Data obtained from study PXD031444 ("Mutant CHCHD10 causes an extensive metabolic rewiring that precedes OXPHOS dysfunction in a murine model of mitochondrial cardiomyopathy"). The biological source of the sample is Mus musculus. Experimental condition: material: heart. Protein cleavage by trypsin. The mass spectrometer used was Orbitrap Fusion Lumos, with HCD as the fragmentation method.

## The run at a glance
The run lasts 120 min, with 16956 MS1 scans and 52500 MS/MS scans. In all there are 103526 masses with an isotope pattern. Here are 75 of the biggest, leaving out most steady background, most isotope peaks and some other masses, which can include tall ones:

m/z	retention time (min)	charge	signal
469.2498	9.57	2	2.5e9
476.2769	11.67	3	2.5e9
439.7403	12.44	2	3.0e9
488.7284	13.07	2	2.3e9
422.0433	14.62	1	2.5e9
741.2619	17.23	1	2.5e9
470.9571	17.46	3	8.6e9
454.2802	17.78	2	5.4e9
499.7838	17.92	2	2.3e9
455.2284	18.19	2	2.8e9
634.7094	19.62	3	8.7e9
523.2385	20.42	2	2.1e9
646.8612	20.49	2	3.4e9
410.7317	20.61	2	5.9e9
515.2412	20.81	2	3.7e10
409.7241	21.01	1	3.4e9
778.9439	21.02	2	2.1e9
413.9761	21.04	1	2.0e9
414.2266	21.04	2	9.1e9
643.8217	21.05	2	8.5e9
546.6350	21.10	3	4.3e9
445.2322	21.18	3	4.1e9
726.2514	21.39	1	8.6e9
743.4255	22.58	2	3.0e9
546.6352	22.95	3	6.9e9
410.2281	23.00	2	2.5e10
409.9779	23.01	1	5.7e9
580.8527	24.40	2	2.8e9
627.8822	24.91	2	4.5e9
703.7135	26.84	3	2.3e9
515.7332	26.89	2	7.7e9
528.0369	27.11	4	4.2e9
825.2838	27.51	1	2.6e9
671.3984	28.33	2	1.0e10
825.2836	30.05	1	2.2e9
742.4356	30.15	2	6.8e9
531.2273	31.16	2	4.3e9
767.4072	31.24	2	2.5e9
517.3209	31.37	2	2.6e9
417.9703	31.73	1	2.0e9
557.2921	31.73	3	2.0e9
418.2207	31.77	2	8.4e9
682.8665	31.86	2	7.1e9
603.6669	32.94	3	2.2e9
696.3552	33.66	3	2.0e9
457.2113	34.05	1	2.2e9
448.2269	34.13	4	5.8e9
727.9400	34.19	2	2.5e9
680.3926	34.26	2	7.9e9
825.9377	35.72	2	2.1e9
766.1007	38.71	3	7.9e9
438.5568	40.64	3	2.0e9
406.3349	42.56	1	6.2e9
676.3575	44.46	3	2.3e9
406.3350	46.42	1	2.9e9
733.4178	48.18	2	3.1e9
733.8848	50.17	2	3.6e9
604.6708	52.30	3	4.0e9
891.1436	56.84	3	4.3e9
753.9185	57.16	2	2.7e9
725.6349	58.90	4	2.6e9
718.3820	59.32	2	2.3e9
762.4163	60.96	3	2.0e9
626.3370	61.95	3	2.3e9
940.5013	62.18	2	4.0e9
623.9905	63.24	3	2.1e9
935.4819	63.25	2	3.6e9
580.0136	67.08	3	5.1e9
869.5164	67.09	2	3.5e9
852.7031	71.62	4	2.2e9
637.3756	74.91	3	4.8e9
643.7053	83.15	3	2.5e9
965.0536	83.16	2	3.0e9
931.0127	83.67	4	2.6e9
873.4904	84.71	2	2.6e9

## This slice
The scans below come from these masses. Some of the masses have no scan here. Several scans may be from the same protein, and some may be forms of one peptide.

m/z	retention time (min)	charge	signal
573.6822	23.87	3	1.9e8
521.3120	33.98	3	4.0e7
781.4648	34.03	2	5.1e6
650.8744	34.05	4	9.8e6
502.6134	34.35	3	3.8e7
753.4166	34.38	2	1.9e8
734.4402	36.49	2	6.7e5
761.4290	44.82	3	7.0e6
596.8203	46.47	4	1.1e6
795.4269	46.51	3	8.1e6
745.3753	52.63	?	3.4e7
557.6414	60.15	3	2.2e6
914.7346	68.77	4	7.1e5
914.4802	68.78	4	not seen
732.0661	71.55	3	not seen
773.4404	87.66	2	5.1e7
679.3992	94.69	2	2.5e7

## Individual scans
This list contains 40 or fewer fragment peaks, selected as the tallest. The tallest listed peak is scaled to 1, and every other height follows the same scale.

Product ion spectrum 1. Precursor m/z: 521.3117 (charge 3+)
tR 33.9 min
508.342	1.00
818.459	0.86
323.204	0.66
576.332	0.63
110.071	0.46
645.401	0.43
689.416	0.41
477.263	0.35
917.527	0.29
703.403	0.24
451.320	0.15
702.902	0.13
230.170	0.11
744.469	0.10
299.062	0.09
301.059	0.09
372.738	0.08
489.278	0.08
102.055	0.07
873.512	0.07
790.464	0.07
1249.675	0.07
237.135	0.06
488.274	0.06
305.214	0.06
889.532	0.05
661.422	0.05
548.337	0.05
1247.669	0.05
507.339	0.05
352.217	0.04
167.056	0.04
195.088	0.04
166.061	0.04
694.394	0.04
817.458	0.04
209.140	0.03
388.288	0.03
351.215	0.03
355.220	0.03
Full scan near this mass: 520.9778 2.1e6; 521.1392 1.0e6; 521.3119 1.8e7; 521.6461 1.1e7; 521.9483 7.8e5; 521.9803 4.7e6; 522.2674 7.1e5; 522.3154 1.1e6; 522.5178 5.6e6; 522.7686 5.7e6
Best match: (tmtpro)-GDVIEVHGK(tmtpro) - secure
Source protein: Alpha-crystallin B chain (Cryab, P23927)
Matched peaks: y1 = 451.320 | y2 = 508.342 | y3 = 645.401 | y3^2 = 323.204 | y4 = 744.469 | y4^2 = 372.738 | y5 = 873.512 | b2 = 477.263 | b3 = 576.332 | b4 = 689.416 | b5 = 818.459 | b6 = 917.527 | a3 = 548.337 | a4 = 661.422 | a5 = 790.464 | a6 = 889.532 | internal HG = 195.088 | internal VH-CO = 209.140 | internal VH = 237.135 | imm(E) = 102.055 | imm(H) = 110.071 | tag ion = 305.214

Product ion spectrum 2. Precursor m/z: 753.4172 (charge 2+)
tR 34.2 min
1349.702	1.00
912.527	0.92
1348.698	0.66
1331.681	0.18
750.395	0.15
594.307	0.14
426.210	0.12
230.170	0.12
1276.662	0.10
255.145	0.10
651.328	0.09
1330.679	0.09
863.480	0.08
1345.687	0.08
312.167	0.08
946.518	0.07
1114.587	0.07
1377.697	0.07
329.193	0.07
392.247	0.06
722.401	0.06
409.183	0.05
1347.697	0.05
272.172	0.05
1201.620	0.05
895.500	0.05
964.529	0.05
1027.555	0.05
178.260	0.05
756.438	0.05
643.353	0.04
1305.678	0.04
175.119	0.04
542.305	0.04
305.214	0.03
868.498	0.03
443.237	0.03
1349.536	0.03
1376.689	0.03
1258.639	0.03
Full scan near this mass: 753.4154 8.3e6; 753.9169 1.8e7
Best match: (tmtpro)-SSDGVLTVNGPR - secure
Source protein: Alpha-crystallin B chain (Cryab, P23927)
Matched peaks: y1 = 175.119 | y2 = 272.172 | y3 = 329.193 | y4 = 443.237 | y5 = 542.305 | y6 = 643.353 | y7 = 756.438 | y9 = 912.527 | y10 = 1027.555 | y11 = 1114.587 | b1 = 392.247 | b3 = 594.307 | b4 = 651.328 | b5 = 750.395 | b6 = 863.480 | b7 = 964.529 | y2-NH3 = 255.145 | y3-NH3 = 312.167 | y4-NH3 = 426.210 | y9-NH3 = 895.500 | b7-H2O = 946.518 | a5 = 722.401 | tag ion = 305.214

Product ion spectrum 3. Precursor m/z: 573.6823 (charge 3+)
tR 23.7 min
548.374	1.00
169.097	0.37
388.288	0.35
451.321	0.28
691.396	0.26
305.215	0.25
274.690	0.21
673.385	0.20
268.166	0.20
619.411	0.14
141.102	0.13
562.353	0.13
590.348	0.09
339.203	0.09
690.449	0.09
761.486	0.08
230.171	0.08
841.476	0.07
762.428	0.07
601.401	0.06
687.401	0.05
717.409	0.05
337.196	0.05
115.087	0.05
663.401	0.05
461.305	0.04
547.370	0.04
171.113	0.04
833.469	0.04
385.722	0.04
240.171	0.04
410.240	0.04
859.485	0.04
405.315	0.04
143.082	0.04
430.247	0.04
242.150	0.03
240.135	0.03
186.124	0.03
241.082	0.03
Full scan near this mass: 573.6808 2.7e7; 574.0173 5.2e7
Best match: EEK(tmtpro)PAVAAAPK(tmtpro) - secure
Source protein: Alpha-crystallin B chain (Cryab, P23927)
Matched peaks: y1 = 451.321 | y2 = 548.374 | y2^2 = 274.690 | y3 = 619.411 | y4 = 690.449 | y5 = 761.486 | b3 = 691.396 | b5 = 859.485 | b5^2 = 430.247 | y3-H2O = 601.401 | b2-H2O = 241.082 | b3-H2O = 673.385 | b3-H2O^2 = 337.196 | b4-H2O^2 = 385.722 | b5-H2O = 841.476 | a3 = 663.401 | internal AA-CO = 115.087 | internal PA-CO = 141.102 | internal AA = 143.082 | internal PA = 169.097 | internal AV = 171.113 | internal AAP = 240.135 | internal AVA = 242.150 | internal PAV = 268.166 | internal PAVA = 339.203 | internal PAVAA = 410.240 | internal EK(tmtpro) = 562.353 | tag ion = 305.215

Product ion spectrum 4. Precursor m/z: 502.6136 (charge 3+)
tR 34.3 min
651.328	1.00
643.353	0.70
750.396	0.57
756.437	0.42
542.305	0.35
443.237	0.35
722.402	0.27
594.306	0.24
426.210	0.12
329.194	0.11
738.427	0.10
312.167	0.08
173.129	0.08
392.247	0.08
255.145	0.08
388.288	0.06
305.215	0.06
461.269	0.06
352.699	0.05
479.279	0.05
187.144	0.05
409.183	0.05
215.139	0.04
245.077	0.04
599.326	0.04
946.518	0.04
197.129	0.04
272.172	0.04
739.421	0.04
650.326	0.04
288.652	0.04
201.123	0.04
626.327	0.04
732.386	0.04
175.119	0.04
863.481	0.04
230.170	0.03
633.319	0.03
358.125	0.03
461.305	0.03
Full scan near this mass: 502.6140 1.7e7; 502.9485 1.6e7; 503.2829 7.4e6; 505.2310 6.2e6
The same neutral mass as scan 2, in a different charge state and at about the same time. Recurring here: that scan's b6, y1, y2, y3, y4, y5, y6 and y7.
Best match: (tmtpro)-SSDGVLTVNGPR - secure
Source protein: Alpha-crystallin B chain (Cryab, P23927)
Matched peaks: y1 = 175.119 | y2 = 272.172 | y3 = 329.194 | y4 = 443.237 | y5 = 542.305 | y6 = 643.353 | y7 = 756.437 | b1 = 392.247 | b2 = 479.279 | b3 = 594.306 | b4 = 651.328 | b5 = 750.396 | b6 = 863.481 | y2-NH3 = 255.145 | y3-NH3 = 312.167 | y4-NH3 = 426.210 | y6-NH3 = 626.327 | y7-H2O = 738.427 | b2-H2O = 461.269 | b4-H2O = 633.319 | b5-H2O = 732.386 | b7-H2O = 946.518 | a5 = 722.402 | internal TV-CO = 173.129 | internal LT-CO = 187.144 | internal LT-H2O = 197.129 | internal TV = 201.123 | internal LT = 215.139 | tag ion = 305.215

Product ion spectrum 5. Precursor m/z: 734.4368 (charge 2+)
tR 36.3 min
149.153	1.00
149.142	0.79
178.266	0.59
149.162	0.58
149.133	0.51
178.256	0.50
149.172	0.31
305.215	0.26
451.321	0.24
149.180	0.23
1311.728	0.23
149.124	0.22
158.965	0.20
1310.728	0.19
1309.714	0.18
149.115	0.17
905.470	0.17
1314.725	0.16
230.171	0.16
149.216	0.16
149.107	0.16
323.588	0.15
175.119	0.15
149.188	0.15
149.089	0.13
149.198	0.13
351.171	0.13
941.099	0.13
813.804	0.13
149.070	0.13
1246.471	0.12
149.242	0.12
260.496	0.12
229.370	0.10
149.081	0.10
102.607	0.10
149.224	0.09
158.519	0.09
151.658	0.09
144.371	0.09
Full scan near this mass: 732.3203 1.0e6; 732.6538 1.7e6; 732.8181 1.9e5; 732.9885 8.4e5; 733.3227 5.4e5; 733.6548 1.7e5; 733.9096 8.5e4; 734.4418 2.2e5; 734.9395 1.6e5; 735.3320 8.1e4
Best match: none found

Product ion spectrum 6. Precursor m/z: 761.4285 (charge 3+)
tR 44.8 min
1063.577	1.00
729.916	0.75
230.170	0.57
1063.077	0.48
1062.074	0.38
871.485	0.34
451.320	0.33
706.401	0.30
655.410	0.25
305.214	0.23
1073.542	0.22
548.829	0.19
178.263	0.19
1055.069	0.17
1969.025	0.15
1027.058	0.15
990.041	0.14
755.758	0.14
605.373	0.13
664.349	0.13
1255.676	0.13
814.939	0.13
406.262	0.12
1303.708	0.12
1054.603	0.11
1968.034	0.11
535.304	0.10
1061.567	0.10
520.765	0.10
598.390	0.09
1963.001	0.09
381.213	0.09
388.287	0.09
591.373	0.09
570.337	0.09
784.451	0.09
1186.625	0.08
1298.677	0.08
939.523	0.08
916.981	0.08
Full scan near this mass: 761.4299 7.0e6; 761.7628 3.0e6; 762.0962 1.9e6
Best match: (tmtpro)-TEEK(tmtpro)ISDSEGFK(tmtpro) - secure
Source protein: Splicing factor, proline- and glutamine-rich (Sfpq, Q8VIJ6)
Matched peaks: y1 = 451.320 | y2 = 598.390 | y3 = 655.410 | y4 = 784.451 | y5 = 871.485 | y7 = 1073.542 | y8 = 1186.625 | b1 = 406.262 | b2 = 535.304 | b3 = 664.349 | b4^2 = 548.829 | b5^2 = 605.373 | b7^2 = 706.401 | precursor-NH3^3 = 755.758 | tag ion = 305.214

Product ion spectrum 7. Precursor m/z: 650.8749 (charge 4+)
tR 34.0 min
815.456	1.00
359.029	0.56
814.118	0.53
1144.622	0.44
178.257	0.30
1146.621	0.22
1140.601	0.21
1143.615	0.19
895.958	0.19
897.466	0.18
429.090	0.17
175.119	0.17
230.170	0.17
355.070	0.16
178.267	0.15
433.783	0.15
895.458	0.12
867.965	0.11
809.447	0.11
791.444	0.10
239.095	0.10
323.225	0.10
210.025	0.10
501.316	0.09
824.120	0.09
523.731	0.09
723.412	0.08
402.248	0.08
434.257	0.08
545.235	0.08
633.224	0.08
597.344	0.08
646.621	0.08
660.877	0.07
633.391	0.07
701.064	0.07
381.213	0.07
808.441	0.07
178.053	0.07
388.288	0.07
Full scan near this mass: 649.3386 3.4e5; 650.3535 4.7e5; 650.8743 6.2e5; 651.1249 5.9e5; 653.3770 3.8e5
Best match: (tmtpro)-EK(tmtpro)PSTEEEK(tmtpro)EVGGLR - probable
Source protein: Zinc transporter SLC39A7 (Slc39a7, Q31125)
Matched peaks: y1 = 175.119 | y4 = 402.248 | y5 = 501.316 | y9^2 = 660.877 | y13^2 = 867.965 | b1 = 434.257 | b2^2 = 433.783 | precursor-NH3^4 = 646.621

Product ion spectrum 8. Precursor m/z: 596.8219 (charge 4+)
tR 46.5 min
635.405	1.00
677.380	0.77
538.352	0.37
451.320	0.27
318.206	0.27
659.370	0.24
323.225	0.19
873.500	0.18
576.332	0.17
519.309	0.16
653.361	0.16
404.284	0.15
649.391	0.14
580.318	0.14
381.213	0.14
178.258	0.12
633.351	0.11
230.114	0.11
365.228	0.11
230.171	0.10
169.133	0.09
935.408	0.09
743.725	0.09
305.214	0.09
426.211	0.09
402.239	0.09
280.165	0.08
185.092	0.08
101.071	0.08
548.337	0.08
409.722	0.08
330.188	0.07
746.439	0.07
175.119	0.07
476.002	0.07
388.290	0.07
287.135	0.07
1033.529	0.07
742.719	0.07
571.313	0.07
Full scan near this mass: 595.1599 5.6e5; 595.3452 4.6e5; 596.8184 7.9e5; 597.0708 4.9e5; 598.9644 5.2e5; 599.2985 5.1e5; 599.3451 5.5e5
Best match: (tmtpro)-VDGTPVTQGMETTQPSK(tmtpro) - secure
Source protein: Ig lambda-1 chain C region (P01843)
Matched peaks: y1 = 451.320 | y2 = 538.352 | y3 = 635.405 | y3^2 = 318.206 | b1 = 404.284 | b2 = 519.309 | b3 = 576.332 | b4 = 677.380 | b6 = 873.500 | y4-NH3 = 746.439 | b4-H2O = 659.370 | a3 = 548.337 | internal PS = 185.092 | internal TQ = 230.114 | internal TQG = 287.135 | imm(Q) = 101.071 | tag ion = 305.214

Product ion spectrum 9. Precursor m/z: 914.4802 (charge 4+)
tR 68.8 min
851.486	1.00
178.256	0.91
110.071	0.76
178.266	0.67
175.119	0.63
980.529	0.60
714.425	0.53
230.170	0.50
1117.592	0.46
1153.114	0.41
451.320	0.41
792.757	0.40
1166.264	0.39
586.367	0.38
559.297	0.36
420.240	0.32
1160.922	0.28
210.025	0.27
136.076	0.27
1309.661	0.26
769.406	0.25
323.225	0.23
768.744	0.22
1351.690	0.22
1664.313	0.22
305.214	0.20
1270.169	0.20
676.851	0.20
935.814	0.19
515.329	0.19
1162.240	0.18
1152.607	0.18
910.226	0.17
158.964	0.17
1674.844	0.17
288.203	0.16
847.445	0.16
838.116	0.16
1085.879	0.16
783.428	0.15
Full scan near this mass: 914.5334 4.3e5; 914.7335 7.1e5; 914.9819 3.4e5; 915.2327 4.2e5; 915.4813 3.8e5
Best match: (tmtpro)-DAK(tmtpro)DK(tmtpro)LESEMEDAYHEHQANLLR - probable
Source protein: Splicing factor, proline- and glutamine-rich (Sfpq, Q8VIJ6)
Matched peaks: y1 = 175.119 | y2 = 288.203 | y4 = 515.329 | y5 = 586.367 | y6 = 714.425 | y7 = 851.486 | y8 = 980.529 | y9 = 1117.592 | y9^2 = 559.297 | y11 = 1351.690 | b1 = 420.240 | b12^2 = 1152.607 | b12^3 = 768.744 | b22^3 = 1160.922 | precursor-NH3^4 = 910.226 | imm(H) = 110.071 | imm(Y) = 136.076 | tag ion = 305.214 | b12^2+i = 1153.114

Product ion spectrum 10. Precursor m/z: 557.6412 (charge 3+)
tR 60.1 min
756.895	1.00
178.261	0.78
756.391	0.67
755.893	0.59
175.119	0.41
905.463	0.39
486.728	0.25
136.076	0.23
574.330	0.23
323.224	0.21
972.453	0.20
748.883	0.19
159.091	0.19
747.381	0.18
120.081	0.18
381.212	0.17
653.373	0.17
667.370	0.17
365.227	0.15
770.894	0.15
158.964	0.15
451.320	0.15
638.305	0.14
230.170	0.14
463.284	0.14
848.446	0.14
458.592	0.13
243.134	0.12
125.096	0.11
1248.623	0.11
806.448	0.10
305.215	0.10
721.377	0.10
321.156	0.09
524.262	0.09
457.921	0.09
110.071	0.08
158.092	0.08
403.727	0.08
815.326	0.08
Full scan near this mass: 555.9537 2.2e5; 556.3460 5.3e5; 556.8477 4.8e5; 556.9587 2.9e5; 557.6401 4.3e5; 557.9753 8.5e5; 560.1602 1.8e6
Best match: (tmtpro)-TGFRGPLNWYR - secure
Source protein: Bifunctional epoxide hydrolase 2 (Ephx2, P34914)
Matched peaks: y1 = 175.119 | y3 = 524.262 | y4 = 638.305 | y6 = 848.446 | y7 = 905.463 | b2 = 463.284 | b8^2 = 574.330 | b9^2 = 667.370 | y1-NH3 = 158.092 | y2-NH3 = 321.156 | y10-NH3 = 1248.623 | b5-NH3 = 806.448 | b5-NH3^2 = 403.727 | imm(F) = 120.081 | imm(Y) = 136.076 | imm(W) = 159.091 | tag ion = 305.215

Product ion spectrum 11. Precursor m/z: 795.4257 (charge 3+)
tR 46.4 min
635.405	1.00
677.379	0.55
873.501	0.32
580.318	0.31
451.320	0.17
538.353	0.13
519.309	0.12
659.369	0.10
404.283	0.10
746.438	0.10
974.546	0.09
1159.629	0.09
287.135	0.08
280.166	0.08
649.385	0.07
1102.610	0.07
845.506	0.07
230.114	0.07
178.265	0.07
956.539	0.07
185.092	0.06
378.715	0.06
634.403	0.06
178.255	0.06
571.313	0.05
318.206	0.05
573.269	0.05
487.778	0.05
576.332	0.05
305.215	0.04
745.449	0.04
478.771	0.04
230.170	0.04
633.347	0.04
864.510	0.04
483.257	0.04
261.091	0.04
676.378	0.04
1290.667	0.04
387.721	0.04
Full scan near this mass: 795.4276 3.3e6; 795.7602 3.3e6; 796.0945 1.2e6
The same neutral mass as scan 8, in a different charge state and at about the same time. Recurring here: that scan's b2, b3, b4, b6, y1, y2, y3 and y3^2.
Best match: (tmtpro)-VDGTPVTQGMETTQPSK(tmtpro) - secure
Source protein: Ig lambda-1 chain C region (P01843)
Matched peaks: y1 = 451.320 | y2 = 538.353 | y3 = 635.405 | y3^2 = 318.206 | y5 = 864.510 | b1 = 404.283 | b2 = 519.309 | b3 = 576.332 | b4 = 677.379 | b6 = 873.501 | b7 = 974.546 | b8 = 1102.610 | b9 = 1159.629 | b10 = 1290.667 | y4-H2O = 745.449 | y4-NH3 = 746.438 | b4-H2O = 659.369 | b7-H2O = 956.539 | a4 = 649.385 | a6 = 845.506 | internal PS = 185.092 | internal TQ = 230.114 | internal ME = 261.091 | internal TQG = 287.135 | internal PVTQG = 483.257 | tag ion = 305.215

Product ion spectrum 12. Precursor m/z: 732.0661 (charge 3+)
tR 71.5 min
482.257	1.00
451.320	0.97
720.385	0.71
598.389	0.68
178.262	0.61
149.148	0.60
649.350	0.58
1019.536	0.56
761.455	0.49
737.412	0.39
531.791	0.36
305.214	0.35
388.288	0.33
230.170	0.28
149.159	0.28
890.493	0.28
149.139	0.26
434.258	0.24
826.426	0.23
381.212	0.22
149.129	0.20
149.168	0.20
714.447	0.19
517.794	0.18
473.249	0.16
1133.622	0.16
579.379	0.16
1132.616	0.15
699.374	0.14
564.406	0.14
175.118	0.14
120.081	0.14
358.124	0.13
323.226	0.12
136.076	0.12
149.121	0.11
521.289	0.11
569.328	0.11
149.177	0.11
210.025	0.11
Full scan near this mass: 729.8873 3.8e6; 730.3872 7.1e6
Best match: ESQAK(tmtpro)DVIEEYFK(tmtpro) - secure
Source protein: Small ribosomal subunit protein eS12 (Rps12, P63323)
Matched peaks: y1 = 451.320 | y2 = 598.389 | y3 = 761.455 | y4 = 890.493 | y5 = 1019.536 | y6 = 1132.616 | b6^2 = 482.257 | b7^2 = 531.791 | b6-H2O^2 = 473.249 | imm(F) = 120.081 | imm(Y) = 136.076 | tag ion = 305.214 | y6+i = 1133.622

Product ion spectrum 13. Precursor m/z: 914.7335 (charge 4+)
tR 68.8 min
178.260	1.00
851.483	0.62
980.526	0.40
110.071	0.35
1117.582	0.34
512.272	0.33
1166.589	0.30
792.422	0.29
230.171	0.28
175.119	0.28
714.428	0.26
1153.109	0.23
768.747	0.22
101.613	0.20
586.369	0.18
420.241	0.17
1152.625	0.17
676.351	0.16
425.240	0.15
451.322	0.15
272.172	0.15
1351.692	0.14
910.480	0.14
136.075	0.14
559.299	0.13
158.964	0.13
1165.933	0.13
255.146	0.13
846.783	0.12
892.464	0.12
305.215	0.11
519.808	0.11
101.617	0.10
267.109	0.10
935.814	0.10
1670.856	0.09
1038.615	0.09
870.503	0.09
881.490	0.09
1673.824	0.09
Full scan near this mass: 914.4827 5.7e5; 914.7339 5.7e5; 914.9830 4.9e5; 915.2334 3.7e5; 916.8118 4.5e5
Best match: (tmtpro)-DAK(tmtpro)DK(tmtpro)LESEMEDAYHEHQANLLR with an M+1 precursor - probable
Source protein: Splicing factor, proline- and glutamine-rich (Sfpq, Q8VIJ6)
Matched peaks: y1 = 175.119 | y5 = 586.369 | y6 = 714.428 | y7 = 851.483 | y8 = 980.526 | y9 = 1117.582 | y9^2 = 559.299 | y11 = 1351.692 | y11^2 = 676.351 | b1 = 420.241 | b4 = 1038.615 | b4^2 = 519.808 | b12^2 = 1152.625 | b12^3 = 768.747 | b13^3 = 792.422 | b14^3 = 846.783 | b15^3 = 892.464 | internal HE = 267.109 | imm(H) = 110.071 | imm(Y) = 136.075 | tag ion = 305.215

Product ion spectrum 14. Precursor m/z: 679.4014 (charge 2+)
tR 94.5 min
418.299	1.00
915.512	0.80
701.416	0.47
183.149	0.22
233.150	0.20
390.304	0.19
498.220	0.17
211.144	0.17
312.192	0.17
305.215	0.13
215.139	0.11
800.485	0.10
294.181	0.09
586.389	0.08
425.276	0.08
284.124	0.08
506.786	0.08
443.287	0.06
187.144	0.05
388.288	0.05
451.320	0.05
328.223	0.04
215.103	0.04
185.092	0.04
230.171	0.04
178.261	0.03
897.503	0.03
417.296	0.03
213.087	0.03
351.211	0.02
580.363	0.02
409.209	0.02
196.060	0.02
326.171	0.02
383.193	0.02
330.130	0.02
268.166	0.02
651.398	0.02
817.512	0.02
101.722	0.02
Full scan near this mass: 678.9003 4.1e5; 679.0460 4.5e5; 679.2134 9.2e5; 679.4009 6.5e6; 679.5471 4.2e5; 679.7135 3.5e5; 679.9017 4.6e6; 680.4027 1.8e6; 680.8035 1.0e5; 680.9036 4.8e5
Best match: (tmtpro)-IPADVDPLTI - secure
Source protein: Alpha-crystallin B chain (Cryab, P23927)
Matched peaks: y2 = 233.150 | y4 = 443.287 | b1 = 418.299 | b3 = 586.389 | b4 = 701.416 | b5 = 800.485 | b6 = 915.512 | y2-H2O = 215.139 | y3-H2O = 328.223 | y4-H2O = 425.276 | b6-H2O = 897.503 | a1 = 390.304 | internal PL-CO = 183.149 | internal DP-CO = 185.092 | internal PL = 211.144 | internal DP = 213.087 | internal DV = 215.103 | internal PAD = 284.124 | internal PLT-H2O = 294.181 | internal PLT = 312.192 | internal DPL = 326.171 | internal DVD = 330.130 | internal PADV = 383.193 | internal PADVD = 498.220 | tag ion = 305.215

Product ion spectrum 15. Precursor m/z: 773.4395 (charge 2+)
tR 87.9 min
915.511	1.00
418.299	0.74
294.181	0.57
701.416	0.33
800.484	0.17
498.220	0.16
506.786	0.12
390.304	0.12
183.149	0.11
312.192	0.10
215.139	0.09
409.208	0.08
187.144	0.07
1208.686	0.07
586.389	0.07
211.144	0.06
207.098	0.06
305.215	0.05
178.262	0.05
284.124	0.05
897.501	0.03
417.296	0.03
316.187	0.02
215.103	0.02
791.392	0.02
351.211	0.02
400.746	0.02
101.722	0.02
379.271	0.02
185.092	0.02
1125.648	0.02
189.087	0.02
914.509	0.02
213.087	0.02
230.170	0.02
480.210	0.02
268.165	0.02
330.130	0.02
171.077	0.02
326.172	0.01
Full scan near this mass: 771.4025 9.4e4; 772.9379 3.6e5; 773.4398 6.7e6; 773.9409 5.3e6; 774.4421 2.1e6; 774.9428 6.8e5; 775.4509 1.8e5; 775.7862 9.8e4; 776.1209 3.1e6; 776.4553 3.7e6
Against scan 14, the neutral mass is about 188.08 Da heavier. Recurring here: that scan's b1, b3, b4, b5 and b6.
Best match: (tmtpro)-IPADVDPLTITS - secure
Source protein: Alpha-crystallin B chain (Cryab, P23927)
Matched peaks: y2 = 207.098 | b1 = 418.299 | b3 = 586.389 | b4 = 701.416 | b5 = 800.484 | b6 = 915.511 | b8 = 1125.648 | y2-H2O = 189.087 | b6-H2O = 897.501 | b9-H2O = 1208.686 | a1 = 390.304 | internal PL-CO = 183.149 | internal DP-CO = 185.092 | internal LT-CO = 187.144 | internal PL = 211.144 | internal DP = 213.087 | internal DV = 215.103 | internal LT = 215.139 | internal PAD = 284.124 | internal PLT-H2O = 294.181 | internal PLT = 312.192 | internal TIT = 316.187 | internal DPL = 326.172 | internal DVD = 330.130 | internal PADVD = 498.220 | tag ion = 305.215

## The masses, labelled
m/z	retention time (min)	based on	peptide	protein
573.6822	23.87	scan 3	EEK(tmtpro)PAVAAAPK(tmtpro)	Cryab
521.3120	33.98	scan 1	(tmtpro)-GDVIEVHGK(tmtpro)	Cryab
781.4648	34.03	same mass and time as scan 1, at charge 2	(tmtpro)-GDVIEVHGK(tmtpro)	Cryab
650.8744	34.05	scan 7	(tmtpro)-EK(tmtpro)PSTEEEK(tmtpro)EVGGLR	Slc39a7
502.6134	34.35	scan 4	(tmtpro)-SSDGVLTVNGPR	Cryab
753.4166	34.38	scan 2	(tmtpro)-SSDGVLTVNGPR	Cryab
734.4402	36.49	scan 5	no label	-
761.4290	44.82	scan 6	(tmtpro)-TEEK(tmtpro)ISDSEGFK(tmtpro)	Sfpq
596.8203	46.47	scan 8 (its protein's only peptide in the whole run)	(tmtpro)-VDGTPVTQGMETTQPSK(tmtpro)	Ig lambda-1 chain C region (P01843) (rests on one peptide)
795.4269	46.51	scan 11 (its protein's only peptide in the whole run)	(tmtpro)-VDGTPVTQGMETTQPSK(tmtpro)	Ig lambda-1 chain C region (P01843) (rests on one peptide)
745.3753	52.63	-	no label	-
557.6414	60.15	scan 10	(tmtpro)-TGFRGPLNWYR	Ephx2
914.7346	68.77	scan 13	(tmtpro)-DAK(tmtpro)DK(tmtpro)LESEMEDAYHEHQANLLR with an M+1 precursor	Sfpq
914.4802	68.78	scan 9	(tmtpro)-DAK(tmtpro)DK(tmtpro)LESEMEDAYHEHQANLLR	Sfpq
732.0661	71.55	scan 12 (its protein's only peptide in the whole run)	ESQAK(tmtpro)DVIEEYFK(tmtpro)	Rps12 (rests on one peptide)
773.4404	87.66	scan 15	(tmtpro)-IPADVDPLTITS	Cryab
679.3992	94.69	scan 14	(tmtpro)-IPADVDPLTI	Cryab

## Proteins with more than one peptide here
- Scans 1, 2, 3, 4, 14 and 15: 5 peptides of Alpha-crystallin B chain (Cryab, P23927). These scans cover residues 95-103, 124-135, 138-149 and 164-174 of its 175 residues.
- Scans 6, 9 and 13: 2 peptides of Splicing factor, proline- and glutamine-rich (Sfpq, Q8VIJ6). These scans cover residues 260-271 and 506-528 of its 699 residues.